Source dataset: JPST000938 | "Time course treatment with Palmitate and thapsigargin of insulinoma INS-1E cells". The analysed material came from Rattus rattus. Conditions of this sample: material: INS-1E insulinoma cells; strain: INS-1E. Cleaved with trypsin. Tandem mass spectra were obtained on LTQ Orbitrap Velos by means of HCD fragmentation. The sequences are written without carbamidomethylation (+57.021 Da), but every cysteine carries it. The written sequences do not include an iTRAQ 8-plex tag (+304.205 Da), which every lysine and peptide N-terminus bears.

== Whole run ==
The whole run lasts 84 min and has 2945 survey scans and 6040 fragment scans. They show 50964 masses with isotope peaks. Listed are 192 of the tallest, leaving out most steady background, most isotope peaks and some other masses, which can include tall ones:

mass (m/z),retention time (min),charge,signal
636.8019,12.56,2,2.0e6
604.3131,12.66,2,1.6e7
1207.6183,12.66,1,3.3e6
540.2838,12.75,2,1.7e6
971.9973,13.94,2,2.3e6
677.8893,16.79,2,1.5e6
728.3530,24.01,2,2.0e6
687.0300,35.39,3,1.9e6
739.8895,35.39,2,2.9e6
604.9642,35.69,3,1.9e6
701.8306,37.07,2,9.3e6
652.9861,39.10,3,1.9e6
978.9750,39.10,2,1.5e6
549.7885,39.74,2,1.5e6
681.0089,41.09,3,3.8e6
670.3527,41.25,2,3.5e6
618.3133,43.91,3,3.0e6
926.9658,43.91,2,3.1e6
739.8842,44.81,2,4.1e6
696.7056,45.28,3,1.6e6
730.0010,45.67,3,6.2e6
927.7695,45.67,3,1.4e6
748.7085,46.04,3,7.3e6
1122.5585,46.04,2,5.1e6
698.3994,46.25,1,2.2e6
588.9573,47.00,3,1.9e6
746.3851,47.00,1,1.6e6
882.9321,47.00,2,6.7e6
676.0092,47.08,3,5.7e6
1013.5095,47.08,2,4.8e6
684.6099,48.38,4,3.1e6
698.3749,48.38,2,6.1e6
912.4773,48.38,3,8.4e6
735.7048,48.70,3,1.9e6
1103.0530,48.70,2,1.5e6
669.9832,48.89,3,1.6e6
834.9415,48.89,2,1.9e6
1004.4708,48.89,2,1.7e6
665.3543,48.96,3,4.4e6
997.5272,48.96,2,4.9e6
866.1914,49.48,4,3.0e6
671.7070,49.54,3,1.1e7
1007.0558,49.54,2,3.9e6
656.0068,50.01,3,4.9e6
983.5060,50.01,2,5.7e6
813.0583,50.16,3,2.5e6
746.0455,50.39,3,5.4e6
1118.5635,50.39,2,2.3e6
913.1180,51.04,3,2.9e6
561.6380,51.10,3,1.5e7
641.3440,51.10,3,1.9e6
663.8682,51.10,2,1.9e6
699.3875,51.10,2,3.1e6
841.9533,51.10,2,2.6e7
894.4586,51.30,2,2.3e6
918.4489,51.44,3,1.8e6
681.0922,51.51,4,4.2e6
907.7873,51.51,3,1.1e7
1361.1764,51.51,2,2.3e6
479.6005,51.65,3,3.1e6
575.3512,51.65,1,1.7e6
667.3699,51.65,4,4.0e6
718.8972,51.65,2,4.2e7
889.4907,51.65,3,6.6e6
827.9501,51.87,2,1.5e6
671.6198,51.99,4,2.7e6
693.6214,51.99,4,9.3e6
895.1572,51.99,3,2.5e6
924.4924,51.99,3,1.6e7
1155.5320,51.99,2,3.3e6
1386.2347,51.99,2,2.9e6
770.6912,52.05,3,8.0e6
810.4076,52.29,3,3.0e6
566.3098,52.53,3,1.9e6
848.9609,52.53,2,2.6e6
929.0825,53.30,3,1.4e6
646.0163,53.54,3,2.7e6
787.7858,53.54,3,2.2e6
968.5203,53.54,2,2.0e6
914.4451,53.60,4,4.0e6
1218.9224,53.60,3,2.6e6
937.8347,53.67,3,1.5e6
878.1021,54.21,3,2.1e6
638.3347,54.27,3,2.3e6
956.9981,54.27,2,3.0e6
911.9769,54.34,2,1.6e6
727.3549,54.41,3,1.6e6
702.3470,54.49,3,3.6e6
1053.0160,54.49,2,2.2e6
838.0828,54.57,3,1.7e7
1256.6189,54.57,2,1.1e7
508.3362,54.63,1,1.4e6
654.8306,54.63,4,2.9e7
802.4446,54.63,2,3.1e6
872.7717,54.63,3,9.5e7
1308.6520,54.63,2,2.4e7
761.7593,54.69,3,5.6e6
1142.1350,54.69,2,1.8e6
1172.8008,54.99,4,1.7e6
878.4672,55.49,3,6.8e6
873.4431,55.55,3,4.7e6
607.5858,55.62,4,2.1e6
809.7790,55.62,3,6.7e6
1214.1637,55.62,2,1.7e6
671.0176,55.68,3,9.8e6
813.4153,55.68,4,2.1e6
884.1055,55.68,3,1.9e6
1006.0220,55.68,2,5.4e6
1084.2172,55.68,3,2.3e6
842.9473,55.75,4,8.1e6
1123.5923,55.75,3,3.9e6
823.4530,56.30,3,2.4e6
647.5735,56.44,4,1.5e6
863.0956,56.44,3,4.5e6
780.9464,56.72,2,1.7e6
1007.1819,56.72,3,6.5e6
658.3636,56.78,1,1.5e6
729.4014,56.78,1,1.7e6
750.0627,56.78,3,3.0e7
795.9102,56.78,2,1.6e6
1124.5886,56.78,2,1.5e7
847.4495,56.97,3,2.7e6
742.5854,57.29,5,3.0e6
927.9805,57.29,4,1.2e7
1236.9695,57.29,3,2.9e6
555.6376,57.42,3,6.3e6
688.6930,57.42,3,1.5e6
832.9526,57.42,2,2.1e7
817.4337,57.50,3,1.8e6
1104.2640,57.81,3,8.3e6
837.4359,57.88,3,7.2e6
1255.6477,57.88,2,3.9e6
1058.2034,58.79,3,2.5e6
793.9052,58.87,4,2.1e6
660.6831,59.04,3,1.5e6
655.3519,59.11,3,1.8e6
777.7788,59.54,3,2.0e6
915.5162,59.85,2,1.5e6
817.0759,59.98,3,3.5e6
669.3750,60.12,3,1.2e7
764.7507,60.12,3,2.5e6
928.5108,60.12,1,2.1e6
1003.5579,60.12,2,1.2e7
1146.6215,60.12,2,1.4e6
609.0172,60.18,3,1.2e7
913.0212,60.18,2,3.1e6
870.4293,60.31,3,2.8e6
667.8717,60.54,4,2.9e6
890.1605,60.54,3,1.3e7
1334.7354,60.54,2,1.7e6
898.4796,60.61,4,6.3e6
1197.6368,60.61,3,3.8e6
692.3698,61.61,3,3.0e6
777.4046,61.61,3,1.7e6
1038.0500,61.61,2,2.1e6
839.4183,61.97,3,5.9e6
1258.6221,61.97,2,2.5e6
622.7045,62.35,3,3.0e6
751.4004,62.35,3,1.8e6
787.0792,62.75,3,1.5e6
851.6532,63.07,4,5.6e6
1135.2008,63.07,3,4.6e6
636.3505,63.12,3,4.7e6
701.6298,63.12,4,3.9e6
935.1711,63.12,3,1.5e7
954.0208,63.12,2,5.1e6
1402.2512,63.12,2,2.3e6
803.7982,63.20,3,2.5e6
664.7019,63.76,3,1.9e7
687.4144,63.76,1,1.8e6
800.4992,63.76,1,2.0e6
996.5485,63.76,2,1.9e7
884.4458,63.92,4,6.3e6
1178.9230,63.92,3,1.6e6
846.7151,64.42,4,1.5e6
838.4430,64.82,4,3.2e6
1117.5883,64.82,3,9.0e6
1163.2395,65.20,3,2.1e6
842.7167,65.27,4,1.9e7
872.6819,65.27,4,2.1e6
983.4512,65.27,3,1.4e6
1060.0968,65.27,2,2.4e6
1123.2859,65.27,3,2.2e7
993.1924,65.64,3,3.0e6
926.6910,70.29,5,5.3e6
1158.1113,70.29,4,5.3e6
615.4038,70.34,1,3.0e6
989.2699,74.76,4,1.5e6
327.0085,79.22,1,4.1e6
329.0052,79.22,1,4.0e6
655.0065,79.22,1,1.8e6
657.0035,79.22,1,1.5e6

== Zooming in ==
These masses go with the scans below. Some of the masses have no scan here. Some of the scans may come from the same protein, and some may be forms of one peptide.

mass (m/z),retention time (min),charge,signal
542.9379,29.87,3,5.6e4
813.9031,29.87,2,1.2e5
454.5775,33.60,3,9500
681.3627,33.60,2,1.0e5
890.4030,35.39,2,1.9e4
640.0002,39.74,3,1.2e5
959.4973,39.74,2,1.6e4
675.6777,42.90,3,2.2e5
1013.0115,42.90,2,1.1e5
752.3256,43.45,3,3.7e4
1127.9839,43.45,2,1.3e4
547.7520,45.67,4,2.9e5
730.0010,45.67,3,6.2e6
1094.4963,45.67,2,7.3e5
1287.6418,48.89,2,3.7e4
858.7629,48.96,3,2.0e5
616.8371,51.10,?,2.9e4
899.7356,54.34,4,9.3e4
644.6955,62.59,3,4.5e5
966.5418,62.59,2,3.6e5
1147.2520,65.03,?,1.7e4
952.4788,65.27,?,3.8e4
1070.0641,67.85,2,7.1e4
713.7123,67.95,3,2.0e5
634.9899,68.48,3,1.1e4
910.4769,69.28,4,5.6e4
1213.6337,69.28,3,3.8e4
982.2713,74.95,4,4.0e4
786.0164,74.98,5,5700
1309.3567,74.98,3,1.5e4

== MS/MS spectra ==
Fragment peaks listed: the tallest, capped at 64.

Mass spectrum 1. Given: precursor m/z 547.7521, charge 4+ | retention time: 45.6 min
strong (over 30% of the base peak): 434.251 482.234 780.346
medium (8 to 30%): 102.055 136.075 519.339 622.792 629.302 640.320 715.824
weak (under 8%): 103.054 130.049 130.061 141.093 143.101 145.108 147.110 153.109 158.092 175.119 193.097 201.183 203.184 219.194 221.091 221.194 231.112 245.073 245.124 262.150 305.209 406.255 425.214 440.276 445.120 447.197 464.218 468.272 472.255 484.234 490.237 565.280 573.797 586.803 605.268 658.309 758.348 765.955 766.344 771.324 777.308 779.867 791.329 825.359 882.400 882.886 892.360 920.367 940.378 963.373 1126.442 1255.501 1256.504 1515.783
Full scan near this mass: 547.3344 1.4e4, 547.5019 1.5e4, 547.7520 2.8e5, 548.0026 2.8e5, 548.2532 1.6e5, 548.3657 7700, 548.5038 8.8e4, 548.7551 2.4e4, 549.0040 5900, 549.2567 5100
Identified fragments: 102.055 -> Imm-E, 136.075 -> Imm-Y, 158.092 -> y1-NH3, 175.119 -> y1, 193.097 -> internal-GY-CO, 221.091 -> internal-GY, 245.073 -> internal-DE, 245.124 -> y2-NH3, 262.150 -> y2, 305.209 -> cleaved tag, 425.214 -> y3, 440.276 -> a1, 464.218 -> y4-H2O, 468.272 -> b1, 472.255 -> b5 2+, 482.234 -> y4, 490.237 -> internal-DFRA, 565.280 -> b7 2+, 622.792 -> b8 2+, 629.302 -> y5, 640.320 -> b3, 658.309 -> b9 2+, 715.824 -> b10 2+, 758.348 -> y6, 780.346 -> b11 2+, 882.400 -> b13 2+, 882.886 -> b13 2+ isotope
Sequence: YGDFRADDADEFGYSR [almost certain]
From: Staphylococcal nuclease domain-containing protein 1 (Snd1, Q66X93, Rattus norvegicus)

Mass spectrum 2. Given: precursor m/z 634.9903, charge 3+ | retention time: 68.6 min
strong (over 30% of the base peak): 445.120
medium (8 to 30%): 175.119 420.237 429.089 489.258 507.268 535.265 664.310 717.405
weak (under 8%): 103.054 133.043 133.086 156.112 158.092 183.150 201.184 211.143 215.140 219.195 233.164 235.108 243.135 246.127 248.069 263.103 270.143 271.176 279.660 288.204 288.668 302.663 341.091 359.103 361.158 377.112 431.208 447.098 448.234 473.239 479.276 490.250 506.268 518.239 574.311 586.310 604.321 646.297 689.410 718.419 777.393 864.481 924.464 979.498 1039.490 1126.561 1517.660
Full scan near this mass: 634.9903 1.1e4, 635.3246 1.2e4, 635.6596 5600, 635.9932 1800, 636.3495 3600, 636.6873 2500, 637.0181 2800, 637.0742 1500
Identified fragments: 133.043 -> Imm-C(cam), 158.092 -> y1-NH3, 175.119 -> y1, 183.150 -> internal-PL-CO, 211.143 -> internal-PL, 215.140 -> internal-IE-CO, 235.108 -> internal-FD-CO, 243.135 -> internal-IE, 248.069 -> internal-SC, 263.103 -> internal-FD, 271.176 -> y2-NH3, 288.204 -> y2, 359.103 -> internal-ESC-H2O, 361.158 -> internal-SCL, 377.112 -> internal-ESC, 420.237 -> b1, 431.208 -> y3-NH3, 448.234 -> y3, 473.239 -> internal-PLFD, 479.276 -> a2, 489.258 -> b2-H2O, 507.268 -> b2, 518.239 -> y4-NH3, 535.265 -> y4, 586.310 -> b3-H2O, 604.321 -> b3, 646.297 -> y5-H2O, 664.310 -> y5, 689.410 -> a4, 717.405 -> b4, 718.419 -> b4 isotope, 777.393 -> y6, 864.481 -> b5, 924.464 -> y7, 979.498 -> b6, 1039.490 -> y8, 1126.561 -> b7
Sequence: DSPLFDFIESCLR [almost certain]
From: Coatomer subunit gamma-1 (Copg1, Q4AEF8, Rattus norvegicus)

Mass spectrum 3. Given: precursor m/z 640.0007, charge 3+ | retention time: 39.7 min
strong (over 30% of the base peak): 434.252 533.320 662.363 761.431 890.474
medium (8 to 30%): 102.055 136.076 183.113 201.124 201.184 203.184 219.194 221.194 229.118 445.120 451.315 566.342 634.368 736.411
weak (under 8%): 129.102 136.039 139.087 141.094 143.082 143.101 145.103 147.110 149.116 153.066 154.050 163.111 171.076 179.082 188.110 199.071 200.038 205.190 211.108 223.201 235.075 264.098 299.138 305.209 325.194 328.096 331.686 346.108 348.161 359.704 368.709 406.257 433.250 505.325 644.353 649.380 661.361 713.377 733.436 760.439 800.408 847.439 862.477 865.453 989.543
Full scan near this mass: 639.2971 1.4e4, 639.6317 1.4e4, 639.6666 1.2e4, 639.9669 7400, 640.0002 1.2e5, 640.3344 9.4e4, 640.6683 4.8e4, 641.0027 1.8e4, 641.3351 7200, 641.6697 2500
Identified fragments: 102.055 -> Imm-E, 201.124 -> internal-VE-CO, 211.108 -> internal-VE-H2O, 229.118 -> internal-VE, 235.075 -> internal-SM(ox), 305.209 -> cleaved tag, 406.257 -> a1, 434.252 -> b1, 451.315 -> y1, 505.325 -> a2, 533.320 -> b2, 566.342 -> y2, 634.368 -> a3, 644.353 -> b3-H2O, 649.380 -> y3-CH4SO, 662.363 -> b3, 713.377 -> y3, 733.436 -> a4, 736.411 -> y4-CH4SO, 761.431 -> b4, 800.408 -> y4, 862.477 -> a5, 865.453 -> y5-CH4SO, 890.474 -> b5, 989.543 -> b6
Sequence: EVEVEVESM(ox)DK [almost certain]
From: Staphylococcal nuclease domain-containing protein 1 (Snd1, Q66X93, Rattus norvegicus)

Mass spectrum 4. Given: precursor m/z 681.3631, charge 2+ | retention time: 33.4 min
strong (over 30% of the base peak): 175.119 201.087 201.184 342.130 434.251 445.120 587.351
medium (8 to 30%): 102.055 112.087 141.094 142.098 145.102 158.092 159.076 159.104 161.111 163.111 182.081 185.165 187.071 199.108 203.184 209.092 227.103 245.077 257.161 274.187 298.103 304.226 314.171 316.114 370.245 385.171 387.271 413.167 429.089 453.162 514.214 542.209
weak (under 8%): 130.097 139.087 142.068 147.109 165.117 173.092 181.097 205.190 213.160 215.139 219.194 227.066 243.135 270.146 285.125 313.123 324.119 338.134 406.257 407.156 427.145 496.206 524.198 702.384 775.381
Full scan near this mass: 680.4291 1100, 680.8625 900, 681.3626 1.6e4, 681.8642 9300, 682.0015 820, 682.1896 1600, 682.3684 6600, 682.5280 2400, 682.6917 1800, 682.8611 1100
Identified fragments: 102.055 -> Imm-E, 112.087 -> Imm-R-NH3, 158.092 -> y1-NH3, 175.119 -> y1, 257.161 -> y2-NH3, 274.187 -> y2, 298.103 -> internal-EDA-H2O, 314.171 -> internal-AEL, 316.114 -> internal-EDA, 324.119 -> internal-PED-H2O, 342.130 -> internal-PED, 370.245 -> y3-NH3, 387.271 -> y3, 406.257 -> a1, 413.167 -> internal-PEDA, 434.251 -> b1, 542.209 -> internal-PEDAE, 587.351 -> y5, 702.384 -> y6, 775.381 -> b4
Sequence: EPEDAELVR [almost certain]
From: A-kinase anchor protein 7 isoforms delta and gamma (Akap7, Q6JP77, Rattus norvegicus)

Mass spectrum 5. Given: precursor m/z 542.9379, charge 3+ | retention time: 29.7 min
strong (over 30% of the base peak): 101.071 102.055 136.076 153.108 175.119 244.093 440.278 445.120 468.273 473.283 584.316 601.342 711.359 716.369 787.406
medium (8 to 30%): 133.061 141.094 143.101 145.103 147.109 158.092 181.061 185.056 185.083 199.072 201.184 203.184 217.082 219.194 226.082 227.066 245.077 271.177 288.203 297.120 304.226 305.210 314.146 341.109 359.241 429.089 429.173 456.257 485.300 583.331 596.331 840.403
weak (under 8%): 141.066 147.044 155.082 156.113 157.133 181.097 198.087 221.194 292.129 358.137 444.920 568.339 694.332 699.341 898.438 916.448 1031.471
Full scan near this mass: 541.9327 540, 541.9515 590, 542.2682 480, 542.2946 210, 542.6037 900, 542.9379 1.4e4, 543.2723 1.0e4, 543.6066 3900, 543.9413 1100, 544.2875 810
Identified fragments: 101.071 -> Imm-Q, 102.055 -> Imm-E, 136.076 -> Imm-Y, 158.092 -> y1-NH3, 175.119 -> y1, 217.082 -> internal-DE-CO, 227.066 -> internal-DE-H2O, 244.093 -> internal-QD, 245.077 -> internal-DE, 271.177 -> y2-NH3, 288.203 -> y2, 305.210 -> cleaved tag, 314.146 -> internal-QNA, 358.137 -> internal-DQN, 359.241 -> y3, 429.173 -> internal-ADQN, 440.278 -> a1, 456.257 -> y4-NH3, 468.273 -> b1, 473.283 -> y4, 568.339 -> a2, 584.316 -> y5-NH3, 596.331 -> b2, 601.342 -> y5, 694.332 -> b3-NH3, 699.341 -> y6-NH3, 711.359 -> b3, 716.369 -> y6, 787.406 -> y7, 840.403 -> b4, 898.438 -> y8-H2O, 916.448 -> y8, 1031.471 -> y9
Sequence: YQDEADQNALR [almost certain]
From: General transcription factor 3C polypeptide 1 (Gtf3c1, Q63505, Rattus norvegicus)

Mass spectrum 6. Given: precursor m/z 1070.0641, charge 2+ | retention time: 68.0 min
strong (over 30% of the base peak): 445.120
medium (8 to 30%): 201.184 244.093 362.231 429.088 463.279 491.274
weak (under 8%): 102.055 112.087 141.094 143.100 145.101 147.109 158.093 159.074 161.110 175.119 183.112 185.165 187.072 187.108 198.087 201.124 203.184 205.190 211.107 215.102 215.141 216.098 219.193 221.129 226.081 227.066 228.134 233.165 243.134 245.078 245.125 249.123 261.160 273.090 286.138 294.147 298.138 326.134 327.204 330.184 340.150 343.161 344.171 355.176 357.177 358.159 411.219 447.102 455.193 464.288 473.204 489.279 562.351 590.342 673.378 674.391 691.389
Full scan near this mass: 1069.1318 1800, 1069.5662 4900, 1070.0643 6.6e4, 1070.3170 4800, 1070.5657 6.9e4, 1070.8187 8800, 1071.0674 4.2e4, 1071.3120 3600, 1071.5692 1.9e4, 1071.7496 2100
Identified fragments: 102.055 -> Imm-E, 112.087 -> Imm-R-NH3, 158.093 -> y1-NH3, 175.119 -> y1, 245.125 -> y2-NH3, 327.204 -> internal-VLN, 340.150 -> internal-LED-H2O, 343.161 -> internal-NEV, 357.177 -> internal-LNE, 358.159 -> internal-LED, 362.231 -> b1, 463.279 -> a2, 464.288 -> a2 isotope, 489.279 -> y4, 491.274 -> b2, 562.351 -> a3, 590.342 -> b3, 673.378 -> b4-H2O, 674.391 -> b4-H2O isotope, 691.389 -> b4
Sequence: GEVTFLEDVLNEVQSR [highly likely]
From: Probable arginine--tRNA ligase, mitochondrial (Rars2, B0BNA3, Rattus norvegicus)

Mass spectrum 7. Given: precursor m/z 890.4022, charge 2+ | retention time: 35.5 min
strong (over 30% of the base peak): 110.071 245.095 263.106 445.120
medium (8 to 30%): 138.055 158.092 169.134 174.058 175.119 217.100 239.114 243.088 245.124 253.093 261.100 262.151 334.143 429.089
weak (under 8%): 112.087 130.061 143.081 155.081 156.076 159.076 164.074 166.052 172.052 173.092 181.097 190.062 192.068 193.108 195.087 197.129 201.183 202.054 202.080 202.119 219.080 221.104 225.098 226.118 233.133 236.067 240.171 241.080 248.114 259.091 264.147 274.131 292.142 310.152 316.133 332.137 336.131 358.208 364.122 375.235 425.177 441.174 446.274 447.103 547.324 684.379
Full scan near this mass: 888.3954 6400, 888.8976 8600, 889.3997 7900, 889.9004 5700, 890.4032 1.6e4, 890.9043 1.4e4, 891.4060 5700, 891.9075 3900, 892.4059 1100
Identified fragments: nothing assigned
Sequence: no reliable match

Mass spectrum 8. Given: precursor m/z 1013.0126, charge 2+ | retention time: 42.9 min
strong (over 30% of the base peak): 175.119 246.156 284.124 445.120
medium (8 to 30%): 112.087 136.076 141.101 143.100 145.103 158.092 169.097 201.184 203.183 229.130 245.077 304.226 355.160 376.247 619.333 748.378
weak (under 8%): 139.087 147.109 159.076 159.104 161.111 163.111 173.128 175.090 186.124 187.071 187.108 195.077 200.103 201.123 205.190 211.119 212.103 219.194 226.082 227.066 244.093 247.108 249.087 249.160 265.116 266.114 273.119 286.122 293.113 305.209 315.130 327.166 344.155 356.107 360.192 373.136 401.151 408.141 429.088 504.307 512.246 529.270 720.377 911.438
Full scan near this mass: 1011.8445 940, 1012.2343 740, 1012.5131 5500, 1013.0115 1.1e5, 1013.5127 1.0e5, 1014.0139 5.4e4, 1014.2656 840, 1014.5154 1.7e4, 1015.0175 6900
Identified fragments: 112.087 -> Imm-R-NH3, 136.076 -> Imm-Y, 141.101 -> internal-PA-CO, 158.092 -> y1-NH3, 159.076 -> internal-TG, 169.097 -> internal-PA, 173.128 -> internal-TV-CO, 175.119 -> y1, 187.071 -> internal-AD, 201.123 -> internal-TV, 212.103 -> internal-NP, 227.066 -> internal-DE-H2O, 229.130 -> y2-NH3, 244.093 -> internal-QD, 245.077 -> internal-DE, 246.156 -> y2, 265.116 -> internal-EY-CO, 273.119 -> internal-TGN, 284.124 -> internal-PAD, 293.113 -> internal-EY, 305.209 -> cleaved tag, 344.155 -> y3-NH3, 355.160 -> internal-PADA, 373.136 -> internal-QDE, 376.247 -> b1, 408.141 -> internal-DEY, 504.307 -> b2, 512.246 -> y5-NH3, 529.270 -> y5, 619.333 -> b3, 720.377 -> a4, 748.378 -> b4, 911.438 -> b5
Sequence: AQDEYLTVTGNPADAR [almost certain]
From: Crystallin beta-gamma domain containing 3 (Crybg3, M0RDY6, Rattus norvegicus)

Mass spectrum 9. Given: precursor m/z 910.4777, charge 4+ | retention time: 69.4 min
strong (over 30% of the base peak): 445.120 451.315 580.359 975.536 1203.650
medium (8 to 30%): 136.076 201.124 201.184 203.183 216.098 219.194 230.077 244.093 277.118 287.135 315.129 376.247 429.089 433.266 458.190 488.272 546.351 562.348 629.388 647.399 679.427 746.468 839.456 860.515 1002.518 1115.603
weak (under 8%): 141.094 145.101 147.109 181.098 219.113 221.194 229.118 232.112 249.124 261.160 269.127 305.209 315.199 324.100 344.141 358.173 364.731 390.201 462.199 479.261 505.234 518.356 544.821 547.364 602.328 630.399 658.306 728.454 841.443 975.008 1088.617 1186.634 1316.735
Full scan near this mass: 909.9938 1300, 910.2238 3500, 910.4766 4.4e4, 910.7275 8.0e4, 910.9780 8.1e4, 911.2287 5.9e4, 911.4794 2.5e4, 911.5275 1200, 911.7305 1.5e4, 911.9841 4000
Identified fragments: 136.076 -> Imm-Y, 201.124 -> internal-TV, 216.098 -> internal-SQ, 219.113 -> internal-AF, 229.118 -> internal-DI, 230.077 -> internal-ND, 244.093 -> internal-NE, 249.124 -> internal-FE-CO, 261.160 -> internal-IF, 269.127 -> internal-ASQ-H2O, 277.118 -> internal-FE, 287.135 -> internal-ASQ, 305.209 -> cleaved tag, 315.129 -> internal-NEA, 324.100 -> internal-YC, 344.141 -> internal-DID, 358.173 -> internal-ASQA, 376.247 -> b1, 390.201 -> internal-IFE, 433.266 -> b2, 451.315 -> y1, 458.190 -> internal-NDID, 462.199 -> internal-NEAF, 505.234 -> internal-DIFE, 518.356 -> a3, 546.351 -> b3, 547.364 -> b3 isotope, 562.348 -> y2-H2O, 580.359 -> y2, 629.388 -> b4-H2O, 630.399 -> b4-H2O isotope, 647.399 -> b4, 679.427 -> y3, 728.454 -> b5-H2O, 746.468 -> b5, 839.456 -> y4, 860.515 -> b6, 975.536 -> b7, 1002.518 -> y5, 1088.617 -> b8, 1115.603 -> y6, 1186.634 -> y7, 1203.650 -> b9, 1316.735 -> b10
Sequence: AGLTVNDIDIFEINEAFASQALYCVEK [almost certain]
From: 3-ketoacyl-CoA thiolase A, peroxisomal (Acaa1a, P21775, Rattus norvegicus) (or a close relative)

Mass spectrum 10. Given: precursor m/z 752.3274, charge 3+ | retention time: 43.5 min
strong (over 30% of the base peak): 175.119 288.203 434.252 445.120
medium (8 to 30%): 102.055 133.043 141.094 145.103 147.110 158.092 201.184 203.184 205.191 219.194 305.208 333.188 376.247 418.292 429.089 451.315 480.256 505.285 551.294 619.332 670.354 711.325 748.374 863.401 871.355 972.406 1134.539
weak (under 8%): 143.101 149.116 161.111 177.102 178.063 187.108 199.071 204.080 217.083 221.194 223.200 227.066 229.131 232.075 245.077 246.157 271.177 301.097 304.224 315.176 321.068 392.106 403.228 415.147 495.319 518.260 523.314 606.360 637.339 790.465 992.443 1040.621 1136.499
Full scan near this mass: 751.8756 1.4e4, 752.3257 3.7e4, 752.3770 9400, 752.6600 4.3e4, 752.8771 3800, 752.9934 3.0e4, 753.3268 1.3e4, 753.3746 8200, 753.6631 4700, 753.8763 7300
Identified fragments: 102.055 -> Imm-E, 133.043 -> Imm-C(cam), 158.092 -> y1-NH3, 175.119 -> y1, 229.131 -> y2-NH3, 246.157 -> y2, 305.208 -> cleaved tag, 315.176 -> y3-H2O, 333.188 -> y3, 392.106 -> internal-CCA, 434.252 -> b1, 480.256 -> y4, 505.285 -> b2, 551.294 -> y5, 619.332 -> b3, 711.325 -> y6, 748.374 -> b4, 863.401 -> b5, 871.355 -> y7, 972.406 -> y8, 992.443 -> b6, 1136.499 -> b8
Sequence: EANEDESGFTCCAFSAR [almost certain]
From: DDB1 and CUL4 associated factor 1 (Dcaf1, A0ABK0L5X1, Rattus norvegicus)

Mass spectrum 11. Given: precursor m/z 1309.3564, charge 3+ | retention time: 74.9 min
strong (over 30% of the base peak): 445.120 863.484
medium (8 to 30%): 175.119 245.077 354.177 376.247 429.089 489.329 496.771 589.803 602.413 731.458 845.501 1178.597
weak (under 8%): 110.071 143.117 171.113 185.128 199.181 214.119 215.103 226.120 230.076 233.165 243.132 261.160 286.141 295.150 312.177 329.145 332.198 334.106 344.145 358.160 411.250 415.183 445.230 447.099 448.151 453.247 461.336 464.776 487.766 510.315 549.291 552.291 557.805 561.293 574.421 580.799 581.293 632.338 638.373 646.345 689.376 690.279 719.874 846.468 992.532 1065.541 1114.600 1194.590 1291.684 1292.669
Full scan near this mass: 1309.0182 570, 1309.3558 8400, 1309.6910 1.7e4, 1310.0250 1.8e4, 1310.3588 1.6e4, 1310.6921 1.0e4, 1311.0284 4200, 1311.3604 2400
Identified fragments: 110.071 -> Imm-H, 143.117 -> internal-GL-CO, 171.113 -> internal-GL, 175.119 -> y1, 185.128 -> internal-LA, 214.119 -> internal-GGV, 215.103 -> internal-VD, 226.120 -> internal-PQ, 230.076 -> internal-DGG, 233.165 -> internal-LF-CO, 243.132 -> internal-LE, 245.077 -> internal-DE, 261.160 -> internal-LF, 286.141 -> internal-AVD, 295.150 -> y2-NH3, 312.177 -> y2, 329.145 -> internal-VDGG, 332.198 -> internal-FLA, 334.106 -> internal-M(ox)EG, 344.145 -> internal-VDE, 354.177 -> internal-PQQ, 358.160 -> internal-DEI, 376.247 -> b1, 411.250 -> y3, 415.183 -> internal-AVDE, 448.151 -> internal-NM(ox)EG, 453.247 -> internal-PQQV, 461.336 -> a2, 489.329 -> b2, 510.315 -> y4, 574.421 -> a3, 602.413 -> b3, 638.373 -> y5, 689.376 -> internal-PQQVVH, 731.458 -> b4, 845.501 -> b5, 846.468 -> y7-NH3, 863.484 -> y7, 992.532 -> b6, 1065.541 -> y9, 1114.600 -> b8-CH4SO, 1178.597 -> b8, 1194.590 -> y10, 1291.684 -> b9, 1292.669 -> b9 isotope
Sequence: ALLENM(ox)EGLFLAVDEIVDGGVILESDPQQVVHR [almost certain]
From: Coatomer subunit zeta (Copz1, A0A8I6GK73, Rattus norvegicus)

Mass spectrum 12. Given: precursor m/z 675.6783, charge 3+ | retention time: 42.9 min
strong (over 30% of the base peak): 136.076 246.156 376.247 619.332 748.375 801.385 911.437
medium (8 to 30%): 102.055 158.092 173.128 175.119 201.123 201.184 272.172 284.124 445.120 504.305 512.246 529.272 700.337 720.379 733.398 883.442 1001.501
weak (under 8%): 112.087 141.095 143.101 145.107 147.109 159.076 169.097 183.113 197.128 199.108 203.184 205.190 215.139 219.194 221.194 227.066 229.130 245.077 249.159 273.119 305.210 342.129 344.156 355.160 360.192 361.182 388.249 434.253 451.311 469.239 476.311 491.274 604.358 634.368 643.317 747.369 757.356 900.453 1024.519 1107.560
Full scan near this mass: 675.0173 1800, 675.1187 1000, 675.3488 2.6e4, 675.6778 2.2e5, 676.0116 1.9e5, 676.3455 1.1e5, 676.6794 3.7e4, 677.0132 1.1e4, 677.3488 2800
The same neutral mass as scan 8, at another charge and at about the same time. Recurring here: scan 8's b1, b2, b3, b4, b5, y1, y2 and y5.
Identified fragments: 102.055 -> Imm-E, 112.087 -> Imm-R-NH3, 136.076 -> Imm-Y, 158.092 -> y1-NH3, 159.076 -> internal-TG, 169.097 -> internal-PA, 173.128 -> internal-TV-CO, 175.119 -> y1, 183.113 -> internal-TV-H2O, 197.128 -> internal-LT-H2O, 201.123 -> internal-TV, 215.139 -> internal-LT, 227.066 -> internal-DE-H2O, 229.130 -> y2-NH3, 245.077 -> internal-DE, 246.156 -> y2, 273.119 -> internal-TGN, 284.124 -> internal-PAD, 305.210 -> cleaved tag, 344.156 -> y3-NH3, 355.160 -> internal-PADA, 361.182 -> y3, 376.247 -> b1, 476.311 -> a2, 504.305 -> b2, 512.246 -> y5-NH3, 529.272 -> y5, 619.332 -> b3, 643.317 -> y6, 700.337 -> y7, 720.379 -> a4, 748.375 -> b4, 801.385 -> y8, 883.442 -> a5, 900.453 -> y9, 911.437 -> b5, 1001.501 -> y10, 1024.519 -> b6, 1107.560 -> b7-H2O
Sequence: AQDEYLTVTGNPADAR [almost certain]
From: Crystallin beta-gamma domain containing 3 (Crybg3, M0RDY6, Rattus norvegicus)

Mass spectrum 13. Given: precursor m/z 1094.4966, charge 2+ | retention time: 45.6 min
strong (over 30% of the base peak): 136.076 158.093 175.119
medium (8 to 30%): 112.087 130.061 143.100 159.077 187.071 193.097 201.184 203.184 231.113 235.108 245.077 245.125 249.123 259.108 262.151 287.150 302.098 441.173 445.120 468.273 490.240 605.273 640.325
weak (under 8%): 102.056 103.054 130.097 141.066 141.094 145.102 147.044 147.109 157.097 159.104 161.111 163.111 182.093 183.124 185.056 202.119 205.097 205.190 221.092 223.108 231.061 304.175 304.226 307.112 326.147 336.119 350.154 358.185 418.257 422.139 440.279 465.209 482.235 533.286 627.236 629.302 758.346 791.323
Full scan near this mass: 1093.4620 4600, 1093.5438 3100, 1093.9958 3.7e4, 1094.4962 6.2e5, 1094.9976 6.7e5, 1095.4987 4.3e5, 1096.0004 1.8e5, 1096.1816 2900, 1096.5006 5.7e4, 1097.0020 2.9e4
The same neutral mass as scan 1, in a different charge state and at about the same time. Recurring here: that scan's b1, b3, y1, y2, y4, y5 and y6.
Identified fragments: 102.056 -> Imm-E, 112.087 -> Imm-R-NH3, 136.076 -> Imm-Y, 158.093 -> y1-NH3, 175.119 -> y1, 245.125 -> y2-NH3, 262.151 -> y2, 302.098 -> internal-ADD, 440.279 -> a1, 465.209 -> y4-NH3, 468.273 -> b1, 482.235 -> y4, 490.240 -> internal-DFRA, 629.302 -> y5, 640.325 -> b3, 758.346 -> y6
Sequence: YGDFRADDADEFGYSR [highly likely]
From: Staphylococcal nuclease domain-containing protein 1 (Snd1, Q66X93, Rattus norvegicus)

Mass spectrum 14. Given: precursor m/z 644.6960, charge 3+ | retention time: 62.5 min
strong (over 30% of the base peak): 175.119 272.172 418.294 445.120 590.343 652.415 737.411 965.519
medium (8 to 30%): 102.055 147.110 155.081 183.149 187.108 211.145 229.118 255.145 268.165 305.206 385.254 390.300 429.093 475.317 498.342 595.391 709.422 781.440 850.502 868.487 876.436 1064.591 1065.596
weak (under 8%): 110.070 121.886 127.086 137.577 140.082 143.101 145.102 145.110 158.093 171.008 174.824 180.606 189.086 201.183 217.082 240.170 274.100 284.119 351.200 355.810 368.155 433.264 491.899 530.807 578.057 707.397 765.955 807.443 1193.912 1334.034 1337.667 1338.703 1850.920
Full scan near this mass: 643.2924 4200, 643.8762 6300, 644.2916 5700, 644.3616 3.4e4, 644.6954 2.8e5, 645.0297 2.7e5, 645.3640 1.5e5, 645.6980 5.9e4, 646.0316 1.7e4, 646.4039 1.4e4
Identified fragments: 102.055 -> Imm-E, 127.086 -> internal-GP-CO, 155.081 -> internal-GP, 158.093 -> y1-NH3, 175.119 -> y1, 183.149 -> internal-PL-CO, 187.108 -> internal-VS, 189.086 -> internal-SE-CO, 211.145 -> internal-PL, 217.082 -> internal-SE, 229.118 -> internal-ID, 255.145 -> y2-NH3, 268.165 -> internal-GPL, 272.172 -> y2, 274.100 -> internal-SEG, 284.119 -> internal-EGP, 305.206 -> cleaved tag, 385.254 -> y3, 390.300 -> a1, 418.294 -> b1, 475.317 -> b2, 498.342 -> y4, 590.343 -> b3, 595.391 -> y5, 652.415 -> y6, 709.422 -> a4, 737.411 -> b4, 850.502 -> b5, 868.487 -> y8, 965.519 -> b6, 1064.591 -> b7, 1065.596 -> b7 isotope, 1337.667 -> b10
Sequence: IGDFIDVSEGPLIPR [almost certain]
From: Mitochondrial ribosomal protein L39 (Mrpl39, A0A8I6A9P7, Rattus norvegicus)

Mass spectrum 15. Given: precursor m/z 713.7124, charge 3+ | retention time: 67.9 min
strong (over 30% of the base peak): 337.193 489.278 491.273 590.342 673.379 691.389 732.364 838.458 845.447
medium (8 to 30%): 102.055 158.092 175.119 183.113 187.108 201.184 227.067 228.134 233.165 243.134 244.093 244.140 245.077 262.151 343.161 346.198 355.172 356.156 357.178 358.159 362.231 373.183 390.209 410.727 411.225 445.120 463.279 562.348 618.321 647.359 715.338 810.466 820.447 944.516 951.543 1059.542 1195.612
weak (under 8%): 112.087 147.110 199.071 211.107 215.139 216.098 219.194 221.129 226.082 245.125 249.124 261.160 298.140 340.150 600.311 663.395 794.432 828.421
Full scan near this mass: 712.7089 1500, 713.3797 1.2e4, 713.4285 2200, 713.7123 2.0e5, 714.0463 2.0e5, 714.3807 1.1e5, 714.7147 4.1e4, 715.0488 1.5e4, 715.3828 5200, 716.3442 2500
The same neutral mass as scan 6, at another charge and at about the same time. The peaks in common include that scan's b1, b2, b3, b4, y1 and y4.
Identified fragments: 102.055 -> Imm-E, 112.087 -> Imm-R-NH3, 158.092 -> y1-NH3, 175.119 -> y1, 215.139 -> internal-LE-CO, 216.098 -> internal-QS, 221.129 -> internal-TF-CO, 226.082 -> internal-NE-H2O, 227.067 -> internal-ED-H2O, 228.134 -> internal-LN, 233.165 -> internal-FL-CO, 243.134 -> internal-LE, 244.093 -> internal-NE, 244.140 -> y2-H2O, 245.077 -> internal-ED, 245.125 -> y2-NH3, 249.124 -> internal-TF, 261.160 -> internal-FL, 262.151 -> y2, 340.150 -> internal-LED-H2O, 343.161 -> internal-NEV, 357.178 -> internal-LNE, 358.159 -> internal-LED, 362.231 -> b1, 373.183 -> y3-NH3, 390.209 -> y3, 463.279 -> a2, 489.278 -> y4, 491.273 -> b2, 562.348 -> a3, 590.342 -> b3, 600.311 -> y5-H2O, 618.321 -> y5, 663.395 -> a4, 673.379 -> b4-H2O, 691.389 -> b4, 715.338 -> y6-NH3, 732.364 -> y6, 810.466 -> a5, 820.447 -> b5-H2O, 828.421 -> y7-NH3, 838.458 -> b5, 845.447 -> y7, 944.516 -> y8, 951.543 -> b6, 1059.542 -> y9, 1195.612 -> b8
Sequence: GEVTFLEDVLNEVQSR [almost certain]
From: Probable arginine--tRNA ligase, mitochondrial (Rars2, B0BNA3, Rattus norvegicus)

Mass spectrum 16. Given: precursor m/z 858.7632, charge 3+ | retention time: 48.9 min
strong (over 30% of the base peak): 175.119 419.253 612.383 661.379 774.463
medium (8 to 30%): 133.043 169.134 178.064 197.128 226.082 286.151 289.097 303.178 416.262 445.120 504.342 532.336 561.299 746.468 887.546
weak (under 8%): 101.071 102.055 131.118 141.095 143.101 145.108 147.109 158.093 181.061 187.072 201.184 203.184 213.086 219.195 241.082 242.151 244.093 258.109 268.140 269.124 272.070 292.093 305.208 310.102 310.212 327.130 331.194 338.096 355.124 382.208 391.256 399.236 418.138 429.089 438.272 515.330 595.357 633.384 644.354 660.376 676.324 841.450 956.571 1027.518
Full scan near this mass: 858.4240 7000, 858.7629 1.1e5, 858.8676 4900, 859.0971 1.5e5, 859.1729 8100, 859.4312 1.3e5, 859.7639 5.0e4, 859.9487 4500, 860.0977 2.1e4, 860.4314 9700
Identified fragments: 101.071 -> Imm-Q, 102.055 -> Imm-E, 133.043 -> Imm-C(cam), 158.093 -> y1-NH3, 169.134 -> internal-PV-CO, 175.119 -> y1, 187.072 -> internal-EG, 197.128 -> internal-PV, 213.086 -> internal-DP, 226.082 -> internal-EN-H2O, 242.151 -> internal-LQ, 244.093 -> internal-EN, 258.109 -> internal-QE, 286.151 -> y2-NH3, 289.097 -> internal-CQ, 303.178 -> y2, 305.208 -> cleaved tag, 310.212 -> internal-PVL, 327.130 -> internal-NDP, 391.256 -> a1, 399.236 -> y3-NH3, 416.262 -> y3, 418.138 -> internal-CQE, 419.253 -> b1, 438.272 -> internal-PVLQ, 504.342 -> a2, 515.330 -> y4, 532.336 -> b2, 595.357 -> y5-NH3, 612.383 -> y5, 633.384 -> a3, 644.354 -> b3-NH3, 661.379 -> b3, 746.468 -> a4, 774.463 -> b4, 841.450 -> y7, 887.546 -> b5, 1027.518 -> y9
Sequence: NIELICQENEGENDPVLQR [almost certain]
From: Microtubule-associated protein RP/EB family member 1 (Mapre1, Q66HR2, Rattus norvegicus)

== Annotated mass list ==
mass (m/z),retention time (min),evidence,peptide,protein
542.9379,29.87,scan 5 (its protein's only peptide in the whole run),YQDEADQNALR,Gtf3c1 (rests on one peptide)
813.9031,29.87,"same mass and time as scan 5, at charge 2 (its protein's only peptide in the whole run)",YQDEADQNALR,Gtf3c1 (rests on one peptide)
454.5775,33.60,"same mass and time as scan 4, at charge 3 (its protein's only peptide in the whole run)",EPEDAELVR,Akap7 (rests on one peptide)
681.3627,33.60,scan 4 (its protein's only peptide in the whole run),EPEDAELVR,Akap7 (rests on one peptide)
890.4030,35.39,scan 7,no label,-
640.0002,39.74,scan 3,EVEVEVESM(ox)DK,Snd1
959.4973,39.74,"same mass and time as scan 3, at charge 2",EVEVEVESM(ox)DK,Snd1
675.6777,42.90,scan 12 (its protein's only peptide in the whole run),AQDEYLTVTGNPADAR,Crybg3 (rests on one peptide)
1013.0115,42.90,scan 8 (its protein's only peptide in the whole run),AQDEYLTVTGNPADAR,Crybg3 (rests on one peptide)
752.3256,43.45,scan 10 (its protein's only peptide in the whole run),EANEDESGFTCCAFSAR,Dcaf1 (rests on one peptide)
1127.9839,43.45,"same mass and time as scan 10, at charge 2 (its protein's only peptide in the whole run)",EANEDESGFTCCAFSAR,Dcaf1 (rests on one peptide)
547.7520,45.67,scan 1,YGDFRADDADEFGYSR,Snd1
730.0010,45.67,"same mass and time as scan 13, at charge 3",YGDFRADDADEFGYSR,Snd1
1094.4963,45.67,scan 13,YGDFRADDADEFGYSR,Snd1
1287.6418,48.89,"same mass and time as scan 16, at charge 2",NIELICQENEGENDPVLQR,Mapre1
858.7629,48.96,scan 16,NIELICQENEGENDPVLQR,Mapre1
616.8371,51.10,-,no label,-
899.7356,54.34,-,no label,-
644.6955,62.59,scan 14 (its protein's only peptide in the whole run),IGDFIDVSEGPLIPR,Mrpl39 (rests on one peptide)
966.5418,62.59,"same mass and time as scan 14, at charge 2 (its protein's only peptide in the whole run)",IGDFIDVSEGPLIPR,Mrpl39 (rests on one peptide)
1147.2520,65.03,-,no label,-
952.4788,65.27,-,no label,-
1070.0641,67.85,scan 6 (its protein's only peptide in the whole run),GEVTFLEDVLNEVQSR,Rars2 (rests on one peptide)
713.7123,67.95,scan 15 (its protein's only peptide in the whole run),GEVTFLEDVLNEVQSR,Rars2 (rests on one peptide)
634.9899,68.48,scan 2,DSPLFDFIESCLR,Copg1
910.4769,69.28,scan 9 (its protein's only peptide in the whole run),AGLTVNDIDIFEINEAFASQALYCVEK,Acaa1a (or a close relative) (rests on one peptide)
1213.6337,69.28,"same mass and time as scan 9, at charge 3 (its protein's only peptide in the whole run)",AGLTVNDIDIFEINEAFASQALYCVEK,Acaa1a (or a close relative) (rests on one peptide)
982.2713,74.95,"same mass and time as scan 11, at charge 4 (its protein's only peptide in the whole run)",ALLENM(ox)EGLFLAVDEIVDGGVILESDPQQVVHR,Copz1 (rests on one peptide)
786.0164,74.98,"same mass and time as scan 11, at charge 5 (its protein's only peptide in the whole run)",ALLENM(ox)EGLFLAVDEIVDGGVILESDPQQVVHR,Copz1 (rests on one peptide)
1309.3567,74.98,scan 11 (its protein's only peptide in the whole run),ALLENM(ox)EGLFLAVDEIVDGGVILESDPQQVVHR,Copz1 (rests on one peptide)

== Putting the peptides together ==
- Scans 1, 3 and 13: 2 peptides of Staphylococcal nuclease domain-containing protein 1 (Snd1, Q66X93, Rattus norvegicus). These scans cover residues 592-602 and 894-909 of its 909 residues.